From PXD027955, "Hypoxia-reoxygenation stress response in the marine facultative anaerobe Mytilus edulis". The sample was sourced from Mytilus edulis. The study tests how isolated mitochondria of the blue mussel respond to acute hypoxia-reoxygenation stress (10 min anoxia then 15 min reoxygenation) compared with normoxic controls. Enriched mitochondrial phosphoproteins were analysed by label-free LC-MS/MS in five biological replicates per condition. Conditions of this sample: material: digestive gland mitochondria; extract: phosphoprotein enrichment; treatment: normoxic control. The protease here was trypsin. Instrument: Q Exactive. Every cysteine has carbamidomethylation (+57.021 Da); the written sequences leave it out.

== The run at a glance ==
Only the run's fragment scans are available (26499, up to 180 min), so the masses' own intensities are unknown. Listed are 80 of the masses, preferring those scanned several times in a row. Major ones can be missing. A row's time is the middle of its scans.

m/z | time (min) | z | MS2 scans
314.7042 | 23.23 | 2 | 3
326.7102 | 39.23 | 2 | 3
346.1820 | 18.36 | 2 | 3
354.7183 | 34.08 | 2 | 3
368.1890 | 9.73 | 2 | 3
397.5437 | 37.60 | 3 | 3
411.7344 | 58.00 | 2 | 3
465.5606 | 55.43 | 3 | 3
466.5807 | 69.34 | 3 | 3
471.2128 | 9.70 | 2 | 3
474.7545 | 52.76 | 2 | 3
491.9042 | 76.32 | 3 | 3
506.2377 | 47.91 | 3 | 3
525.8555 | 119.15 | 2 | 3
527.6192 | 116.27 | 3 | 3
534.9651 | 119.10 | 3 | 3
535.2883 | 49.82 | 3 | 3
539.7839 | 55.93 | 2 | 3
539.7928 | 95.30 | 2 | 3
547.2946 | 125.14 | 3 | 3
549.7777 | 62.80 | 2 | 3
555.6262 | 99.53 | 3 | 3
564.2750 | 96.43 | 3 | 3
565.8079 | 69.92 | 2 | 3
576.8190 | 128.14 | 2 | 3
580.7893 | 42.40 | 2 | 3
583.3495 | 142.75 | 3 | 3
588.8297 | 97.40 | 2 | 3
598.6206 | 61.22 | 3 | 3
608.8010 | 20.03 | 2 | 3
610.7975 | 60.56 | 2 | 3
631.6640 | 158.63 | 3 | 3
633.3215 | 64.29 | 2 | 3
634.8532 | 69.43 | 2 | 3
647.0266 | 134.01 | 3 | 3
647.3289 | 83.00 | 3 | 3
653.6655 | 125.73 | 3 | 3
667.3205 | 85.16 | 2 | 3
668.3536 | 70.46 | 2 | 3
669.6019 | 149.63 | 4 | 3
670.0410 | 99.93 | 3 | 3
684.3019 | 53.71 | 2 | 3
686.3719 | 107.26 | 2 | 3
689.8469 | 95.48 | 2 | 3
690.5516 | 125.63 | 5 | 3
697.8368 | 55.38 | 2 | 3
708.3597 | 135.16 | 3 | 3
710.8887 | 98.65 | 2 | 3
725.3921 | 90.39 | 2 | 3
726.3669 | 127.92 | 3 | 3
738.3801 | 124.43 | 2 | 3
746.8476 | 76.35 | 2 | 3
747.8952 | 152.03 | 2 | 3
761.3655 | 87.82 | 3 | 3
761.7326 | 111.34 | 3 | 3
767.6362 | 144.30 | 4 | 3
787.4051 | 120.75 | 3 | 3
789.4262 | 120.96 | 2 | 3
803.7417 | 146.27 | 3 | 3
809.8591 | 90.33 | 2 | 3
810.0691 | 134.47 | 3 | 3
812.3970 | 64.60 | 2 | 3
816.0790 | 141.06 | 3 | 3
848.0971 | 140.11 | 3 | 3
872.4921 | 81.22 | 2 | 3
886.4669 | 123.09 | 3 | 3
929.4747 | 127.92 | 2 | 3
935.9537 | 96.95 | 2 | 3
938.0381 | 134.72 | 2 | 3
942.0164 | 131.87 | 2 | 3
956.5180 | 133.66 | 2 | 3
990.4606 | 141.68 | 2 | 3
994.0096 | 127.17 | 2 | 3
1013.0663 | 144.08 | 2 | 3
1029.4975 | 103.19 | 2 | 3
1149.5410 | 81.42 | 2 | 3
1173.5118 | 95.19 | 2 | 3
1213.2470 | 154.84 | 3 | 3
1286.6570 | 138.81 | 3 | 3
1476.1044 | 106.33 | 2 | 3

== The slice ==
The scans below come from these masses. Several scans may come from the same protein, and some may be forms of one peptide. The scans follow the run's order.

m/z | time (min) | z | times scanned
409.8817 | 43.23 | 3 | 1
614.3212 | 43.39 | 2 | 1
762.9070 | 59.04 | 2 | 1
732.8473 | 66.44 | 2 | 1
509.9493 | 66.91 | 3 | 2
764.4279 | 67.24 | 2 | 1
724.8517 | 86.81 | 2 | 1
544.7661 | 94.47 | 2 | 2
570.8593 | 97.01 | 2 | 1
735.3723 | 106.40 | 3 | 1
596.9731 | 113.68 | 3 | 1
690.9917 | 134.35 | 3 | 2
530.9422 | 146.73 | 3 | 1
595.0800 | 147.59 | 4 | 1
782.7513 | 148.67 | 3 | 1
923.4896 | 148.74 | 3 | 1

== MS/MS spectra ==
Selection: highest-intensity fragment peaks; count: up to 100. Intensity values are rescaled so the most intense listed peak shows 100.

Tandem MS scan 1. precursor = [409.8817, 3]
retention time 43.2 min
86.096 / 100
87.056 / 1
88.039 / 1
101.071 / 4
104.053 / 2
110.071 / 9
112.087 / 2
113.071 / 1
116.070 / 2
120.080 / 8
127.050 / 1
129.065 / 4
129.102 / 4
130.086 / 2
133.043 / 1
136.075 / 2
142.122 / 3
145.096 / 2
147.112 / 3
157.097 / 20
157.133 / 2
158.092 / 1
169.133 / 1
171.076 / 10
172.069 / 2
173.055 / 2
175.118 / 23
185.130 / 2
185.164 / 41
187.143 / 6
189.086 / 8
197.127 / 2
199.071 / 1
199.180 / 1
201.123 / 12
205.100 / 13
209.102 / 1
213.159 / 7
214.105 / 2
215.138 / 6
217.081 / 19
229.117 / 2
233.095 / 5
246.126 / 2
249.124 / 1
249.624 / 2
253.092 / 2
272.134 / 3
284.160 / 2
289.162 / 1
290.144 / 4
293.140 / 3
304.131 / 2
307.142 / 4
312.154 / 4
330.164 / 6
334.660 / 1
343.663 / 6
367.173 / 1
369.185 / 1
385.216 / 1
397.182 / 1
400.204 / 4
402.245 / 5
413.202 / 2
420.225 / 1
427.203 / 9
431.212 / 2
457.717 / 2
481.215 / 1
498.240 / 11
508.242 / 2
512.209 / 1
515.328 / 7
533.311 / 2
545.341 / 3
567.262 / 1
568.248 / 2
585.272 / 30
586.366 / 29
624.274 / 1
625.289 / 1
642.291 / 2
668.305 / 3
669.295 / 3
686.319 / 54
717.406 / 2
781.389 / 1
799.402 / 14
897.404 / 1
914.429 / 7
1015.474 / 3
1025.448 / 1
Peak labels: 175.118 is y1; 290.144 is y2; 427.203 is y3; 214.105 is y3^2+; 498.240 is y4; 249.624 is y4^2+; 585.272 is y5; 293.140 is y5^2+; 686.319 is y6; 343.663 is y6^2+; 799.402 is y7; 400.204 is y7^2+; 914.429 is y8; 457.717 is y8^2+; 1015.474 is y9; 508.242 is y9^2+; 213.159 is b2; 158.092 is y1-17; 272.134 is y2-18; 205.100 is y3-18^2+; 481.215 is y4-17; 567.262 is y5-18; 568.248 is y5-17; 668.305 is y6-18; 669.295 is y6-17; 334.660 is y6-18^2+; 781.389 is y7-18; 897.404 is y8-17; 185.164 is a2; 171.076 is int TS-18; 187.143 is int IT-28; 189.086 is int TS; 197.127 is int IT-18; 199.071 is int TD-18; 201.123 is int DI-28; 209.102 is int AH; 215.138 is int IT; 217.081 is int TD; 229.117 is int DI; 253.092 is int HD; 312.154 is int ITD-18; 330.164 is int ITD; 397.182 is int TSAH; 431.212 is int TDIT; 86.096 is immonium L/I; 88.039 is immonium D; 110.071 is immonium H; 112.087 is immonium R-17
Proposed peptide: VITDITSAHDR (0.99)

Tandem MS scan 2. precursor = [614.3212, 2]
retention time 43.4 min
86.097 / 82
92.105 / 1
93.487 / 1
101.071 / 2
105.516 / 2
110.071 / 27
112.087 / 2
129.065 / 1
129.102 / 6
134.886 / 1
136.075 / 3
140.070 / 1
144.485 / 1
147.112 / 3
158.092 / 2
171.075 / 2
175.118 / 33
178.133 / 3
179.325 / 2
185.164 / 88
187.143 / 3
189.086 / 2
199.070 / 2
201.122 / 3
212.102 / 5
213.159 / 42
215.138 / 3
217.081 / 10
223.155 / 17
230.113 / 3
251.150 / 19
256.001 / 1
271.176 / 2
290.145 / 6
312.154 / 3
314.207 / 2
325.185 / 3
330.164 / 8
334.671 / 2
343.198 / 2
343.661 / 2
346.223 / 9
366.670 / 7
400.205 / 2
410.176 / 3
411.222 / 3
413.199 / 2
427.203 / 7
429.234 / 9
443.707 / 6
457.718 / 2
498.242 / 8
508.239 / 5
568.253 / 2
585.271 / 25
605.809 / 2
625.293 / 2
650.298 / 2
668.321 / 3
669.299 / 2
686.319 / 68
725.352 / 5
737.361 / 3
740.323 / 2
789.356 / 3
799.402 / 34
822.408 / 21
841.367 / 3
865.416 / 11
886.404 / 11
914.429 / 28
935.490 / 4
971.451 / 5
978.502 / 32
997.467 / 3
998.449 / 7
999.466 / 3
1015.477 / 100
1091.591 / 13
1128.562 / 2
Same neutral mass as scan 1, in a different charge state and at about the same time. Shared peaks include scan 1's y6, y6^2+, y7, y7^2+, y8, y8^2+, y9 and y9^2+.
Peak labels: 175.118 is y1; 290.145 is y2; 427.203 is y3; 498.242 is y4; 585.271 is y5; 686.319 is y6; 343.661 is y6^2+; 799.402 is y7; 400.205 is y7^2+; 914.429 is y8; 457.718 is y8^2+; 1015.477 is y9; 508.239 is y9^2+; 1128.562 is y10; 213.159 is b2; 314.207 is b3; 429.234 is b4; 158.092 is y1-17; 410.176 is y3-17; 669.299 is y6-17; 997.467 is y9-18; 998.449 is y9-17; 411.222 is b4-18; 185.164 is a2; 605.809 is p-17^2+; 171.075 is int TS-18; 187.143 is int IT-28; 189.086 is int TS; 199.070 is int TD-18; 215.138 is int IT; 217.081 is int TD; 312.154 is int ITD-18; 330.164 is int ITD; 86.097 is immonium L/I; 110.071 is immonium H; 112.087 is immonium R-17
Proposed peptide: VITDITSAHDR (0.99)

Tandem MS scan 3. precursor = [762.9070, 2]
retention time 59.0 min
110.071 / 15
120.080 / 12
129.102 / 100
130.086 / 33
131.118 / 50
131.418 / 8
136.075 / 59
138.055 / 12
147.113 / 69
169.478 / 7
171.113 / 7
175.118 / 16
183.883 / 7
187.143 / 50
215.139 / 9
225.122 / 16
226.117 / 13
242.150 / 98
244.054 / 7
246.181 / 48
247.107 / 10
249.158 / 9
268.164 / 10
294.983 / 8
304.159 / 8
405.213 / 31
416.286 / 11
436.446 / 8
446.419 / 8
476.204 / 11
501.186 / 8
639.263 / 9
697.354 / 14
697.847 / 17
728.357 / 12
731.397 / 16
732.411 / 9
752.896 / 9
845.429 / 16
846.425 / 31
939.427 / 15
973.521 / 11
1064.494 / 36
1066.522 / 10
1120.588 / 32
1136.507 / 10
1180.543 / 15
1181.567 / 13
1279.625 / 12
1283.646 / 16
Peak labels: 147.113 is y1; 246.181 is y2; 416.286 is y4; 845.429 is y8; 973.521 is y9; 1120.588 is y10; 1283.646 is y11; 242.150 is b2; 405.213 is b3; 1180.543 is b10; 1279.625 is b11; 129.102 is y1-18; 130.086 is y1-17; 697.354 is y12-18^2+; 697.847 is y12-17^2+; 225.122 is b2-17; 171.113 is int AV; 120.080 is immonium F; 136.075 is immonium Y
Proposed peptide: LQYFKDNEAAVVK (0.99)

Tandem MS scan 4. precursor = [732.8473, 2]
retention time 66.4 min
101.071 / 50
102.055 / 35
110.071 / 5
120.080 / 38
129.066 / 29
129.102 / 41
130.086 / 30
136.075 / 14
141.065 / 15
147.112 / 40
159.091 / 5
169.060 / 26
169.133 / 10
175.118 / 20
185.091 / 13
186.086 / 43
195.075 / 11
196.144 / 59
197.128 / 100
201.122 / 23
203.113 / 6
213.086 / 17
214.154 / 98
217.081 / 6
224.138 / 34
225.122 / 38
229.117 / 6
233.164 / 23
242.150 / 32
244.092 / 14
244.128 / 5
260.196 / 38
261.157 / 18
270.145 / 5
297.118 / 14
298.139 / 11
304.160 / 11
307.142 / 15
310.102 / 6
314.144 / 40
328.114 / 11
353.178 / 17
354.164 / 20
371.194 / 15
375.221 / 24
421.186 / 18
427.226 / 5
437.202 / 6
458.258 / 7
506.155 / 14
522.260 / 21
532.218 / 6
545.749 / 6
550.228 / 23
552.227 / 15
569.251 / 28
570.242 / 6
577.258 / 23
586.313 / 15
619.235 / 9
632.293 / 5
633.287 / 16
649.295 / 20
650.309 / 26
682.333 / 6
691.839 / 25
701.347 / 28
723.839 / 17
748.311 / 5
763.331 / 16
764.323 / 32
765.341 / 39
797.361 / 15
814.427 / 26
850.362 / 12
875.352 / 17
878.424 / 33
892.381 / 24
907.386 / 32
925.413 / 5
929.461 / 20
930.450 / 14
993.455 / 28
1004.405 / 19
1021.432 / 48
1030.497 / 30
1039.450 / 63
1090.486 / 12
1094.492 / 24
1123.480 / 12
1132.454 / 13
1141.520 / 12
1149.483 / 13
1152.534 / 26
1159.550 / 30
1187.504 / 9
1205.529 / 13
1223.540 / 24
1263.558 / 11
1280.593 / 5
Peak labels: 147.112 is y1; 260.196 is y2; 375.221 is y3; 522.260 is y4; 650.309 is y5; 765.341 is y6; 878.424 is y7; 993.455 is y8; 1094.492 is y9; 1223.540 is y10; 242.150 is b2; 371.194 is b3; 1090.486 is b9; 129.102 is y1-18; 130.086 is y1-17; 458.258 is y4-64; 586.313 is y5-64; 633.287 is y5-17; 701.347 is y6-64; 748.311 is y6-17; 814.427 is y7-64; 1030.497 is y9-64; 1205.529 is y10-18; 224.138 is b2-18; 225.122 is b2-17; 353.178 is b3-18; 354.164 is b3-17; 569.251 is b5-18; 570.242 is b5-17; 682.333 is b6-18; 797.361 is b7-18; 925.413 is b8-18; 1187.504 is b10-18; 101.071 is a1; 214.154 is a2; 723.839 is p-18^2+; 506.155 is int DQM[+15.9949]D; 102.055 is immonium E
Proposed peptide: QLETDLDQM[+15.9949]DIK (0.99)

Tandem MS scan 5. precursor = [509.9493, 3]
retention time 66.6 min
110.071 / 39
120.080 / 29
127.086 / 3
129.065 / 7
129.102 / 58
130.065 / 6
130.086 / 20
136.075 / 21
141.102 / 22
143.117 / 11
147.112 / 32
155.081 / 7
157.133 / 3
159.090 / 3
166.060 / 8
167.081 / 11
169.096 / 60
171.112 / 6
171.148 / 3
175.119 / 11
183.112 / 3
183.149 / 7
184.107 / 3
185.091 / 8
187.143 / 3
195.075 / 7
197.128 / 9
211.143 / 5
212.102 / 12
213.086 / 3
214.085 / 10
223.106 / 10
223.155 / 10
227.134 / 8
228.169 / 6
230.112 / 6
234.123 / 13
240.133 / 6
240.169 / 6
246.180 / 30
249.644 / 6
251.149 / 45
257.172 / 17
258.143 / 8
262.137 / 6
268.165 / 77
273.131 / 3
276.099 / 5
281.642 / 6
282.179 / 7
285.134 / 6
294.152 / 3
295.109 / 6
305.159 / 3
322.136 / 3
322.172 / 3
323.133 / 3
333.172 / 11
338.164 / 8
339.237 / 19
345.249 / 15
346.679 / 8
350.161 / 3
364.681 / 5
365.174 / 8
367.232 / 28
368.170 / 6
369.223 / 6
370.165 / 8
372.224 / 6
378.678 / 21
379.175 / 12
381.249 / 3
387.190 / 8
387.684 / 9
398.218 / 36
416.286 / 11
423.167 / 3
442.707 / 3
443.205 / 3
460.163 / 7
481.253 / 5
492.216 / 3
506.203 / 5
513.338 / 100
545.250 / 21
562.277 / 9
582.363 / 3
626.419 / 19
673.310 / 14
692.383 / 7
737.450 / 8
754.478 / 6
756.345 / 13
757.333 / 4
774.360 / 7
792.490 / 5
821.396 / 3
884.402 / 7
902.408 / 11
Peak labels: 147.112 is y1; 246.180 is y2; 345.249 is y3; 416.286 is y4; 513.338 is y5; 257.172 is y5^2+; 626.419 is y6; 754.478 is y7; 251.149 is b2; 398.218 is b3; 545.250 is b4; 273.131 is b4^2+; 673.310 is b5; 774.360 is b6; 387.684 is b6^2+; 902.408 is b7; 129.102 is y1-18; 130.086 is y1-17; 228.169 is y2-18; 737.450 is y7-17; 481.253 is b4-64; 756.345 is b6-18; 757.333 is b6-17; 378.678 is b6-18^2+; 379.175 is b6-17^2+; 884.402 is b7-18; 442.707 is b7-18^2+; 223.155 is a2; 141.102 is int PA-28; 143.117 is int AV-28; 169.096 is int PA; 171.112 is int AV; 183.149 is int IP-28; 211.143 is int IP; 212.102 is int QT-18; 230.112 is int QT; 268.165 is int PAV; 276.099 is int M[+15.9949]Q; 282.179 is int IPA; 285.134 is int HF; 295.109 is int FM[+15.9949]; 367.232 is int PAVV; 381.249 is int IPAV; 423.167 is int FM[+15.9949]Q; 110.071 is immonium H; 120.080 is immonium F
Proposed peptide: LHFM[+15.9949]QTQIPAVVK (0.99)

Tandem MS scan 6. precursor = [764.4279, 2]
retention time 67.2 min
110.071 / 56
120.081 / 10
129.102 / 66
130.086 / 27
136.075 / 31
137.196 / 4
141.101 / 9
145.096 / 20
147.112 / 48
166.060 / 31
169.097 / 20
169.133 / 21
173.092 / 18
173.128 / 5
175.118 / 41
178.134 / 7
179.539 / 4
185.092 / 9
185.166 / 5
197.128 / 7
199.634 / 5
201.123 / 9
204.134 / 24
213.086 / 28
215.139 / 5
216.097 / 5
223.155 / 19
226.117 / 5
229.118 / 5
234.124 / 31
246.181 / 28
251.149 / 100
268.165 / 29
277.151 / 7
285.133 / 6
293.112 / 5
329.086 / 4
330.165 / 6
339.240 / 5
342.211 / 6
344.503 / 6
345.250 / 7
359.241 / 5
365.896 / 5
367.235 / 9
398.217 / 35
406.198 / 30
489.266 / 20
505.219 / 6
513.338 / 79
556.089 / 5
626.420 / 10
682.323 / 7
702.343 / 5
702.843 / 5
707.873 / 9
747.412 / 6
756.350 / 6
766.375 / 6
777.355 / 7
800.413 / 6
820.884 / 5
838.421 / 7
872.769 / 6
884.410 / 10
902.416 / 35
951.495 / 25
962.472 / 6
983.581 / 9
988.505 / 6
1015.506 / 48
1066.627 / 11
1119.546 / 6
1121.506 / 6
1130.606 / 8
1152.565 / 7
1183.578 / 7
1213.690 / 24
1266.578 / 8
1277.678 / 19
Same neutral mass as scan 5, at another charge. Recurring here: that scan's b2, b3, b7, y1, y2, y3, y5 and y6.
Peak labels: 147.112 is y1; 246.181 is y2; 345.250 is y3; 513.338 is y5; 626.420 is y6; 983.581 is y9; 1130.606 is y10; 1277.678 is y11; 707.873 is y12^2+; 251.149 is b2; 398.217 is b3; 902.416 is b7; 1015.506 is b8; 1183.578 is b10; 129.102 is y1-18; 130.086 is y1-17; 1066.627 is y10-64; 1213.690 is y11-64; 756.350 is b6-18; 838.421 is b7-64; 884.410 is b7-18; 951.495 is b8-64; 223.155 is a2; 141.101 is int PA-28; 169.097 is int PA; 268.165 is int PAV; 285.133 is int HF; 367.235 is int PAVV; 110.071 is immonium H; 120.081 is immonium F
Proposed peptide: LHFM[+15.9949]QTQIPAVVK (0.90)

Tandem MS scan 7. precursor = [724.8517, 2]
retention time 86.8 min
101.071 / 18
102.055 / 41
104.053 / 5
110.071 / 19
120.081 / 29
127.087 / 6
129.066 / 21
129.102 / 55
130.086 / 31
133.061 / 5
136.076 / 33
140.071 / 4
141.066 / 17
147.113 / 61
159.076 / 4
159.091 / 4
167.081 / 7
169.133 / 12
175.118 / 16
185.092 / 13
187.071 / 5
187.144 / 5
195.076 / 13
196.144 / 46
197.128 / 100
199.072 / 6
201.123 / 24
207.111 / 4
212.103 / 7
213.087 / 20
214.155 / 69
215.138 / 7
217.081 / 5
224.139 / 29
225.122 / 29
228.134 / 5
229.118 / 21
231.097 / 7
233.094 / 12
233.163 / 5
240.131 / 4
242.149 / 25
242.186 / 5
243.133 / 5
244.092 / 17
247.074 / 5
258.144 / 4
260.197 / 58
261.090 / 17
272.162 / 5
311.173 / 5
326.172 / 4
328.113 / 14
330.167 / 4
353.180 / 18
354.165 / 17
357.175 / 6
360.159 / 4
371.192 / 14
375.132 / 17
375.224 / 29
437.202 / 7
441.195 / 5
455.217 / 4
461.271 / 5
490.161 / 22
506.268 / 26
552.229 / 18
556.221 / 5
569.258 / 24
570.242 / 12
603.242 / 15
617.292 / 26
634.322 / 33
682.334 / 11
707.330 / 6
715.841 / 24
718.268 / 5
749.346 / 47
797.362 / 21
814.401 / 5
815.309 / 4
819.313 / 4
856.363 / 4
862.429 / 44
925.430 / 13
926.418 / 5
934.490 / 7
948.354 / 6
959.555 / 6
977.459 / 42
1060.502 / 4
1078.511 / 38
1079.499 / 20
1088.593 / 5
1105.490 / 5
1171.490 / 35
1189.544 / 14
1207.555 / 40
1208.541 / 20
Compared with scan 4, this peptide measures about 15.99 Da lighter. Shared peaks include scan 4's b2, b3, y1, y2 and y3. Shifted by that mass: scan 4's y4 to 506.268, y5 to 634.322, y6 to 749.346, y7 to 862.429, y8 to 977.459.
Peak labels: 147.113 is y1; 260.197 is y2; 375.224 is y3; 506.268 is y4; 634.322 is y5; 749.346 is y6; 862.429 is y7; 977.459 is y8; 1078.511 is y9; 1207.555 is y10; 242.149 is b2; 371.192 is b3; 129.102 is y1-18; 130.086 is y1-17; 242.186 is y2-18; 617.292 is y5-17; 1060.502 is y9-18; 1189.544 is y10-18; 224.139 is b2-18; 225.122 is b2-17; 353.180 is b3-18; 354.165 is b3-17; 455.217 is b4-17; 569.258 is b5-18; 570.242 is b5-17; 682.334 is b6-18; 797.362 is b7-18; 925.430 is b8-18; 1171.490 is b10-18; 101.071 is a1; 214.155 is a2; 715.841 is p-18^2+; 199.072 is int TD-18; 201.123 is int DL-28; 213.087 is int ET-18; 215.138 is int LE-28; 217.081 is int TD; 229.118 is int DL; 231.097 is int ET; 243.133 is int LE; 244.092 is int DQ; 247.074 is int MD; 330.167 is int TDL; 357.175 is int LDQ; 360.159 is int MDI; 375.132 is int DQM; 490.161 is int DQMD; 102.055 is immonium E; 104.053 is immonium M
Proposed peptide: QLETDLDQMDIK (0.99)

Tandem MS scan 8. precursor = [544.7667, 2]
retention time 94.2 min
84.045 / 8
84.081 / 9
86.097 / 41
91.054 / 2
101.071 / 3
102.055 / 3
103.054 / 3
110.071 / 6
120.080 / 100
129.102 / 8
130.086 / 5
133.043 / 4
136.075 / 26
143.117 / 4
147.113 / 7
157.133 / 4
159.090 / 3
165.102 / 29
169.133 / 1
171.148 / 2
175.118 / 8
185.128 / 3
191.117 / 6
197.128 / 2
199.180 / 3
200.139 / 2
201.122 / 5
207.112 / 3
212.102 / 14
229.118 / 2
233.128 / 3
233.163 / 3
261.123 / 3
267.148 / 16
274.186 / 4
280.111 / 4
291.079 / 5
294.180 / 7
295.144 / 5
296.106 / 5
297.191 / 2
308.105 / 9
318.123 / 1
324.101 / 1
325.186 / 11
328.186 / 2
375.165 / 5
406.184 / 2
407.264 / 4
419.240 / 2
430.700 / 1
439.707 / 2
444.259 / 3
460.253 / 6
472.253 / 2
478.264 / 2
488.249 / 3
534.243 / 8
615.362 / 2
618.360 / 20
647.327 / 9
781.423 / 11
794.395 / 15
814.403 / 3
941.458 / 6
Peak labels: -
Proposed peptide: unidentified

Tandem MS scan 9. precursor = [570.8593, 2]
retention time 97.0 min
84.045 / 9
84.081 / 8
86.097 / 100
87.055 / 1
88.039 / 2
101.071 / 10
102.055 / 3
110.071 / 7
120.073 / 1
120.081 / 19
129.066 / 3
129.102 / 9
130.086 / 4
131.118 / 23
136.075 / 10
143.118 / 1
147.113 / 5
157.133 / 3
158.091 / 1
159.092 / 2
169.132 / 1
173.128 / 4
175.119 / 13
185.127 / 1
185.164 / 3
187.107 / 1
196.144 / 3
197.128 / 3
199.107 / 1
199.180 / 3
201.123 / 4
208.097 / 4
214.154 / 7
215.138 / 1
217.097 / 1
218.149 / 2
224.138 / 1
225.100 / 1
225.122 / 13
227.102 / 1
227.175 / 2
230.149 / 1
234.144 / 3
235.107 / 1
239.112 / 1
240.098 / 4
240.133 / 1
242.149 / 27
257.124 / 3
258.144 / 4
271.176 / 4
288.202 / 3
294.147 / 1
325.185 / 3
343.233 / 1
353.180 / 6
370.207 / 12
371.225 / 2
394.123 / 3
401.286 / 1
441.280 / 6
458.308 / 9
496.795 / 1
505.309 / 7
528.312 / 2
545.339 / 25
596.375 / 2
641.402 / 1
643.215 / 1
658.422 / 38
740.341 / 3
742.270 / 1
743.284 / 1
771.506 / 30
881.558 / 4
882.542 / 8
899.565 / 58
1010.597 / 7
Peak labels: 175.119 is y1; 288.202 is y2; 401.286 is y3; 458.308 is y4; 545.339 is y5; 658.422 is y6; 771.506 is y7; 899.565 is y8; 242.149 is b2; 370.207 is b3; 596.375 is b5; 158.091 is y1-17; 271.176 is y2-17; 441.280 is y4-17; 528.312 is y5-17; 641.402 is y6-17; 881.558 is y8-18; 882.542 is y8-17; 1010.597 is y9-17; 505.309 is y9-18^2+; 224.138 is b2-18; 225.122 is b2-17; 353.180 is b3-17; 214.154 is a2; 173.128 is int LS-28; 199.180 is int IL-28; 201.123 is int LS; 227.175 is int IL; 240.133 is int LSG-18; 257.124 is int QQ; 258.144 is int LSG; 371.225 is int ILSG; 84.045 is immonium Q-17; 86.097 is immonium L/I; 101.071 is immonium Q
Proposed peptide: LQQILSGLLR (0.99)

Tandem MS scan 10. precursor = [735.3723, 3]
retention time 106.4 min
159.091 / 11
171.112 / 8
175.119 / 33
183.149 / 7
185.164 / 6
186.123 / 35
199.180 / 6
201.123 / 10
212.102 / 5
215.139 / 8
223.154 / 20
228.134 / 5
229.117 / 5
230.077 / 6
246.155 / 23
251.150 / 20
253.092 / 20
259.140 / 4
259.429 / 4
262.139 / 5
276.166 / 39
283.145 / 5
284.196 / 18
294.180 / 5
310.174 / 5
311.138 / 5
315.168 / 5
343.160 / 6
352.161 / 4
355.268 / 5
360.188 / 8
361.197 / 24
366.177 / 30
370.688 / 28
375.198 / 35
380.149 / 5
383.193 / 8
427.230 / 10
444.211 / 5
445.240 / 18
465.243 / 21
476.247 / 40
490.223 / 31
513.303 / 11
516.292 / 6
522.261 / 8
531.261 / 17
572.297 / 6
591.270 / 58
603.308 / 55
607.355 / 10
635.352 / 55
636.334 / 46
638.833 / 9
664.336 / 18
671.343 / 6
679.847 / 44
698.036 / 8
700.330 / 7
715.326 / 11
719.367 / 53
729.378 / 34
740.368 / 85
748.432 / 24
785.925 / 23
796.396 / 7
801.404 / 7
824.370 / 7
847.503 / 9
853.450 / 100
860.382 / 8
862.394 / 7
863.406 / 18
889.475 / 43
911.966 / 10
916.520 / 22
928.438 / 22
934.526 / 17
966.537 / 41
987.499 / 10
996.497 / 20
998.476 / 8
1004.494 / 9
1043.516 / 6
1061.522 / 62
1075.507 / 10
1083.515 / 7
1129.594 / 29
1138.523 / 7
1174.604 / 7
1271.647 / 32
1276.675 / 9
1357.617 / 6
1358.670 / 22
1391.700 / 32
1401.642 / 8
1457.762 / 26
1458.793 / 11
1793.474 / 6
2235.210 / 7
Peak labels: 175.119 is y1; 246.155 is y2; 375.198 is y3; 490.223 is y4; 603.308 is y5; 740.368 is y6; 370.688 is y6^2+; 853.450 is y7; 427.230 is y7^2+; 966.537 is y8; 1129.594 is y9; 1276.675 is y10; 638.833 is y10^2+; 1391.700 is y11; 664.336 is y16^3+; 700.330 is b6; 928.438 is b8; 1075.507 is b9; 801.404 is b13^2+; 987.499 is y16-17^2+; 796.396 is b7-17; 186.123 is a2; 729.378 is p-18^3+; 343.160 is int NID; 366.177 is int HLD
Proposed peptide: NVKDENIDFYIIHLDEAR (0.99)
Looks chimeric with: IGLVDHIVSPLGDGLKDAETR (3+), giving 171.112 is b2; 276.166 is y2; 284.196 is b3; 476.247 is y4; 591.270 is y5; 635.352 is b6; 719.367 is y6; 748.432 is b7; 847.503 is b8; 889.475 is y8; 1004.494 is y9; 1061.522 is y10; 1174.604 is y11; 1457.762 is y14

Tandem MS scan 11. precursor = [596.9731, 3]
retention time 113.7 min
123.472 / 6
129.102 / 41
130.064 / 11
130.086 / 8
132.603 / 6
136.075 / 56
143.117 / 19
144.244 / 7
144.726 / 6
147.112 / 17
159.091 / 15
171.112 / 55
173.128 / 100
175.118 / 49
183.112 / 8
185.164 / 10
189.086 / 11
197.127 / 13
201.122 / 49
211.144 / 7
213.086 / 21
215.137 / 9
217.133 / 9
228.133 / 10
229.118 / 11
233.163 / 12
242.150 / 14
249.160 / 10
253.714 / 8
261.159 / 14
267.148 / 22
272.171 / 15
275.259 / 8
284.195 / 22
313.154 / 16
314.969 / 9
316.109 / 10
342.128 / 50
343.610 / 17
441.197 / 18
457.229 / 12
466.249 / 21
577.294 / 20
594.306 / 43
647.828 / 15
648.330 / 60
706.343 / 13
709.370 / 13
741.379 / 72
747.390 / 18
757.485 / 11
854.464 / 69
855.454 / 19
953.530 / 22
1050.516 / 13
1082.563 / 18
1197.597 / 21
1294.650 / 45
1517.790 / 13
Peak labels: 175.118 is y1; 272.171 is y2; 466.249 is y4; 594.306 is y5; 741.379 is y6; 854.464 is y7; 953.530 is y8; 1082.563 is y9; 1197.597 is y10; 1294.650 is y11; 647.828 is y11^2+; 201.122 is b2; 183.112 is b2-18; 173.128 is a2; 213.086 is int PD; 229.118 is int EV; 233.163 is int IF-28; 261.159 is int IF; 342.128 is int PDE; 441.197 is int PDEV; 457.229 is int DEVI
Proposed peptide: SIFFPDEVIFQGHPR (0.99)

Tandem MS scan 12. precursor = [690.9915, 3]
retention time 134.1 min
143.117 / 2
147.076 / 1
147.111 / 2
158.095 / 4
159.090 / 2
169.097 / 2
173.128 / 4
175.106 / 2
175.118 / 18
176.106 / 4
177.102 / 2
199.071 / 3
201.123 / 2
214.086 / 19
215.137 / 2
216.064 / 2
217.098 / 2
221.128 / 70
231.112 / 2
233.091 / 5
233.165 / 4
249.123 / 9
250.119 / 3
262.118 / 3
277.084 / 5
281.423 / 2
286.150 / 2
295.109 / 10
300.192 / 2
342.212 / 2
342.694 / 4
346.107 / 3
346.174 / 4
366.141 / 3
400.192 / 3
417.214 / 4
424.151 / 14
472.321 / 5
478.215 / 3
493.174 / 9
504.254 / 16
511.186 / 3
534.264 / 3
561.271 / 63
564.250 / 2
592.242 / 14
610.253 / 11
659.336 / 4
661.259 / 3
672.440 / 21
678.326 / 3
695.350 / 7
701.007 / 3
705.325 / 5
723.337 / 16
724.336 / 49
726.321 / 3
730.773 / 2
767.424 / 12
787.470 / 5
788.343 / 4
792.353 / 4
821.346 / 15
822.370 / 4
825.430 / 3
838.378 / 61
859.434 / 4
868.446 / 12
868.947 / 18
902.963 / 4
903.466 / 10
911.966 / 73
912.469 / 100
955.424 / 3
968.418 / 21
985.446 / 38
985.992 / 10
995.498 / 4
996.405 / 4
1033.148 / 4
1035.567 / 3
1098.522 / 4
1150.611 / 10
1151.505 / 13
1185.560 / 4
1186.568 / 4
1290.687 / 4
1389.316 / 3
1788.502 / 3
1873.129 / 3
Peak labels: 175.118 is y1; 417.214 is y3; 504.254 is y4; 561.271 is y5; 724.336 is y6; 838.378 is y7; 985.446 is y8; 1098.522 is y9; 1185.560 is y10; 295.109 is b2; 424.151 is b3; 511.186 is b4; 610.253 is b5; 723.337 is b6; 158.095 is y1-17; 286.150 is y2-17; 400.192 is y3-17; 821.346 is y7-17; 968.418 is y8-17; 231.112 is b2-64; 493.174 is b4-18; 592.242 is b5-18; 659.336 is b6-64; 705.325 is b6-18; 955.424 is b8-18; 173.128 is int SL-28; 201.123 is int SL; 262.118 is int FN; 277.084 is int M[+15.9949]E; 300.192 is int SVI; 1186.568 is y10 isotope
Proposed peptide: FM[+15.9949]ESVIYSLFNYGSNQR (0.99)

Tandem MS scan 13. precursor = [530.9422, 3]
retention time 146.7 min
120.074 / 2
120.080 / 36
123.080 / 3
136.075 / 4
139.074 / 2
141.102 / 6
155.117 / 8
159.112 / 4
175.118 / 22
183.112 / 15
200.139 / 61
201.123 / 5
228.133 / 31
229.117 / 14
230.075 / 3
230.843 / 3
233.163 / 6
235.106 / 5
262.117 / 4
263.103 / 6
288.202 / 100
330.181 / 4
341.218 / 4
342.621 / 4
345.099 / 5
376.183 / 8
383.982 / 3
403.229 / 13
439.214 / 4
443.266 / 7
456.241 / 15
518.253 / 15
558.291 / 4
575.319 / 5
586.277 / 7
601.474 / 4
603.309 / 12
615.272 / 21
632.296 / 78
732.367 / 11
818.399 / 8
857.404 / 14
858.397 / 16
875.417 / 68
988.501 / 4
Peak labels: 175.118 is y1; 288.202 is y2; 403.229 is y3; 518.253 is y4; 632.296 is y5; 818.399 is y7; 875.417 is y8; 988.501 is y9; 228.133 is b2; 341.218 is b3; 456.241 is b4; 603.309 is b5; 615.272 is y5-17; 857.404 is y8-18; 858.397 is y8-17; 439.214 is b4-17; 200.139 is a2; 575.319 is a5; 201.123 is int LD-28; 229.117 is int LD; 230.075 is int ND; 235.106 is int DF-28; 263.103 is int DF; 345.099 is int NDD; 376.183 is int LDF; 120.080 is immonium F
Proposed peptide: NILDFIGSVNDDIR (0.99)

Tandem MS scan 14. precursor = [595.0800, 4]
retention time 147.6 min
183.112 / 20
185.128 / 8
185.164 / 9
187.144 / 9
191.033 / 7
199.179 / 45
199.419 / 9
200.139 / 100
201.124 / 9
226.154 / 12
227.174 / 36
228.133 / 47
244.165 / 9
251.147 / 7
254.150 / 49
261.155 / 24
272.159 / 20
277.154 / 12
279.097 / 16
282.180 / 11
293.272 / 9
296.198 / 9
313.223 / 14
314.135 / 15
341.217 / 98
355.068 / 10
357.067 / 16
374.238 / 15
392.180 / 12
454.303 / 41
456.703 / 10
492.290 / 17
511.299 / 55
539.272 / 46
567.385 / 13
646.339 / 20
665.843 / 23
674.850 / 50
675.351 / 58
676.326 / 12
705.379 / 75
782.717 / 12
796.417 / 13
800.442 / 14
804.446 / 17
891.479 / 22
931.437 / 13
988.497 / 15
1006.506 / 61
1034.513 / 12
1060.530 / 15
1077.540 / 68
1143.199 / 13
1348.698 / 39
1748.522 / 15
Peak labels: 261.155 is y2; 374.238 is y3; 511.299 is y4; 705.379 is y6; 804.446 is y7; 891.479 is y8; 1006.506 is y9; 1077.540 is y10; 539.272 is y10^2+; 646.339 is y12^2+; 1348.698 is y13; 674.850 is y13^2+; 228.133 is b2; 341.217 is b3; 454.303 is b4; 567.385 is b5; 988.497 is y9-18; 665.843 is y13-18^2+; 200.139 is a2; 313.223 is a3; 185.128 is int AI; 199.179 is int LL-28; 227.174 is int LL; 254.150 is int IGT-18; 272.159 is int IGT; 277.154 is int LY; 279.097 is int YD; 392.180 is int LYD; 675.351 is y13^2+ isotope
Proposed peptide: NLLILYDAIGTLADSVGHHLNK (0.99)

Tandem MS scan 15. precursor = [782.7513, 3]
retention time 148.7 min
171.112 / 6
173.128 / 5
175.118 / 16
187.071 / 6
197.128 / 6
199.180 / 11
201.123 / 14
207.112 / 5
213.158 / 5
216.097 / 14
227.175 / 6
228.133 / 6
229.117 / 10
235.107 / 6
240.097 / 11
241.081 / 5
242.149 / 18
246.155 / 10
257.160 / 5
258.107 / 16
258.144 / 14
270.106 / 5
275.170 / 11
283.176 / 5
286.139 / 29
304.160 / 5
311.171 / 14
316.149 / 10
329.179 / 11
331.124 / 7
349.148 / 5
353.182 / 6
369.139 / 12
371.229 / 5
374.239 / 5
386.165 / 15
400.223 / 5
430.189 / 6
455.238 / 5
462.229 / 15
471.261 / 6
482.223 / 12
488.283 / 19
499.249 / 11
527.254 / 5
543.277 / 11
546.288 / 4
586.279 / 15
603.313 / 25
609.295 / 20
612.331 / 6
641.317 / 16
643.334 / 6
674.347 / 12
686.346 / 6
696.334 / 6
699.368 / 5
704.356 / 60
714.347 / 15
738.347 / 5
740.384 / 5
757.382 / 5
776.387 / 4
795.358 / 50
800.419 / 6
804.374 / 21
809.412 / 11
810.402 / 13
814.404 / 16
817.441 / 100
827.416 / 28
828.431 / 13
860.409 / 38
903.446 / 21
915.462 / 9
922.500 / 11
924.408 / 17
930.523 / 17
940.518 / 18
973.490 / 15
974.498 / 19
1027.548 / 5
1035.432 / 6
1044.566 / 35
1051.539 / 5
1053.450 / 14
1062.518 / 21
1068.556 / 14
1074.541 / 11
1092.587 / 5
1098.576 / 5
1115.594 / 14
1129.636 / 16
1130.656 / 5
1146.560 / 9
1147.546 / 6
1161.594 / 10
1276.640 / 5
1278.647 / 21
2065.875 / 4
Peak labels: 275.170 is y2; 374.239 is y3; 488.283 is y4; 603.313 is y5; 704.356 is y6; 817.441 is y7; 930.523 is y8; 1044.566 is y9; 1115.594 is y10; 1278.647 is y11; 216.097 is b3; 329.179 is b4; 586.279 is b6; 714.347 is b7; 827.416 is b8; 940.518 is b9; 1068.556 is b10; 257.160 is y2-18; 258.144 is y2-17; 471.261 is y4-17; 686.346 is y6-18; 800.419 is y7-17; 400.223 is y7-18^2+; 1027.548 is y9-17; 1098.576 is y10-17; 311.171 is b4-18; 696.334 is b7-18; 809.412 is b8-18; 810.402 is b8-17; 922.500 is b9-18; 1051.539 is b10-17; 173.128 is int SI-28; 199.180 is int IL-28; 201.123 is int SI; 207.112 is int YA-28; 227.175 is int IL; 228.133 is int NI; 235.107 is int YA; 240.097 is int QE-18; 242.149 is int IQ; 258.107 is int QE; 331.124 is int TDN; 349.148 is int YAN; 386.165 is int QEQ; 430.189 is int TDNV; 499.249 is int IQEQ
Proposed peptide: GASIQEQILQYANILTDNVQK (0.99)
Looks chimeric with: AFVHWYVGEGM[+15.9949]EEGEFSEAR (3+), giving 175.118 is y1; 246.155 is y2; 455.238 is b4; 462.229 is y4; 609.295 is y5; 641.317 is b5; 795.358 is y7; 903.446 is b7; 924.408 is y8; 1053.450 is y9

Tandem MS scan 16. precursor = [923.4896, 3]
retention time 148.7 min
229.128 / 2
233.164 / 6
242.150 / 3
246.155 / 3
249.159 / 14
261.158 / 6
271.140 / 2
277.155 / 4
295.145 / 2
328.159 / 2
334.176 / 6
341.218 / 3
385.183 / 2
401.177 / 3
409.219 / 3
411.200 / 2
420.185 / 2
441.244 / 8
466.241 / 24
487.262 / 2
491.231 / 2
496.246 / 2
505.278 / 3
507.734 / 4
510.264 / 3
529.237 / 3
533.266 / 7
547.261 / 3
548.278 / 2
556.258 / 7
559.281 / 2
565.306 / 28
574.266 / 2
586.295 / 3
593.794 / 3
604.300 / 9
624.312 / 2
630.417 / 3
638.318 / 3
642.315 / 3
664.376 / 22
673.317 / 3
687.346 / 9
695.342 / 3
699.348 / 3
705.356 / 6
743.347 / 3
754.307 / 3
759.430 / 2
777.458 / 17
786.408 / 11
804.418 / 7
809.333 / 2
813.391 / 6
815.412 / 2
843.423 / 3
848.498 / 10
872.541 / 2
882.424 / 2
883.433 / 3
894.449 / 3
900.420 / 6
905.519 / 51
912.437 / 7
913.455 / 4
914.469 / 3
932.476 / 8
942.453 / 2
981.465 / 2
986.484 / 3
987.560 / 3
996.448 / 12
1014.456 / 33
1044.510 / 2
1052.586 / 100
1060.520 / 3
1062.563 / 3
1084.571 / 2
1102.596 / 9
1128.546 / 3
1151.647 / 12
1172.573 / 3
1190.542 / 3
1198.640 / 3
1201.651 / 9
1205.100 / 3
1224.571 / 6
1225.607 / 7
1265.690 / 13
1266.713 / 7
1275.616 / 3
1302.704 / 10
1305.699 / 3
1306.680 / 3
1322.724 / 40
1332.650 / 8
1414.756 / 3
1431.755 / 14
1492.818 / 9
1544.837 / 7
Peak labels: 630.417 is y5; 872.541 is y7; 987.560 is y8; 1102.596 is y9; 1201.651 is y10; 1302.704 is y11; 1431.755 is y12; 1544.837 is y13; 1205.100 is y21^2+; 261.158 is b2; 699.348 is b6; 813.391 is b7; 900.420 is b8; 1014.456 is b9; 507.734 is b9^2+; 556.258 is b10^2+; 1084.571 is y9-18; 996.448 is b9-18; 547.261 is b10-18^2+; 233.164 is a2
Proposed peptide: FIVHSDNSNPLLETVDDLEKEILK (0.90)

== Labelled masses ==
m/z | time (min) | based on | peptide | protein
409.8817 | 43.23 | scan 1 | VITDITSAHDR | Ras GTPase-activating-like protein IQGAP1,Ras GTPase-activating-like protein IQGAP3,Ras GTPase-activating-like protein IQGAP2 (A0A8S3S8P5)
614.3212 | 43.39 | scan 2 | VITDITSAHDR | Ras GTPase-activating-like protein IQGAP1,Ras GTPase-activating-like protein IQGAP3,Ras GTPase-activating-like protein IQGAP2 (A0A8S3S8P5)
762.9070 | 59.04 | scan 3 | LQYFKDNEAAVVK | Ras GTPase-activating-like protein IQGAP1,Ras GTPase-activating-like protein IQGAP3,Ras GTPase-activating-like protein IQGAP2 (A0A8S3S8P5)
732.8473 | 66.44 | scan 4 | QLETDLDQM[+15.9949]DIK | Ras GTPase-activating-like protein IQGAP1,Ras GTPase-activating-like protein IQGAP3,Ras GTPase-activating-like protein IQGAP2 (A0A8S3S8P5)
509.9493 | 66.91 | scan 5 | LHFM[+15.9949]QTQIPAVVK | Ras GTPase-activating-like protein IQGAP1,Ras GTPase-activating-like protein IQGAP3,Ras GTPase-activating-like protein IQGAP2 (A0A8S3S8P5)
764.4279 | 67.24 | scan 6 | LHFM[+15.9949]QTQIPAVVK | Ras GTPase-activating-like protein IQGAP1,Ras GTPase-activating-like protein IQGAP3,Ras GTPase-activating-like protein IQGAP2 (A0A8S3S8P5)
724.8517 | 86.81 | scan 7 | QLETDLDQMDIK | Ras GTPase-activating-like protein IQGAP1,Ras GTPase-activating-like protein IQGAP3,Ras GTPase-activating-like protein IQGAP2 (A0A8S3S8P5)
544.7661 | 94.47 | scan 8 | unknown | -
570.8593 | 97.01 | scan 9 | LQQILSGLLR | ADPGK (A0A8S3THE2)
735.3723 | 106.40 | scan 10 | NVKDENIDFYIIHLDEAR | Ras GTPase-activating-like protein IQGAP1,Ras GTPase-activating-like protein IQGAP3,Ras GTPase-activating-like protein IQGAP2 (A0A8S3S8P5)
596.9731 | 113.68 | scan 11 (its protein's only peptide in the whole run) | SIFFPDEVIFQGHPR | Glutamate--cysteine ligase (A0A8S3TLV9) (rests on one peptide)
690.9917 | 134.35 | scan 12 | FM[+15.9949]ESVIYSLFNYGSNQR | Ras GTPase-activating-like protein IQGAP1,Ras GTPase-activating-like protein IQGAP3,Ras GTPase-activating-like protein IQGAP2 (A0A8S3S8P5)
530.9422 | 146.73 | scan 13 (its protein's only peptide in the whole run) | NILDFIGSVNDDIR | Uncharacterized protein (A0A8S3UD51) (rests on one peptide)
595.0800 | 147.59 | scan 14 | NLLILYDAIGTLADSVGHHLNK | TNPO1 (A0A8S3U905)
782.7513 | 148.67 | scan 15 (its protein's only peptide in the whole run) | GASIQEQILQYANILTDNVQK | Signal recognition particle receptor subunit beta (A0A8S3S250) (rests on one peptide)
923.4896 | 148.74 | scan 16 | FIVHSDNSNPLLETVDDLEKEILK | ADPGK (A0A8S3THE2)

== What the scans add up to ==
- Scans 1, 2, 3, 4, 5, 6, 7, 10 and 12: 6 peptides of Ras GTPase-activating-like protein IQGAP1,Ras GTPase-activating-like protein IQGAP3,Ras GTPase-activating-like protein IQGAP2 (MEDL_30399, A0A8S3S8P5). These scans cover residues 213-230, 519-529, 560-572, 620-632, 696-707 and 784-800 of its 1441 residues.
- Scans 9 and 16: 2 peptides of ADPGK (MEDL_43337, A0A8S3THE2). These scans cover residues 35-44 and 209-232 of its 476 residues.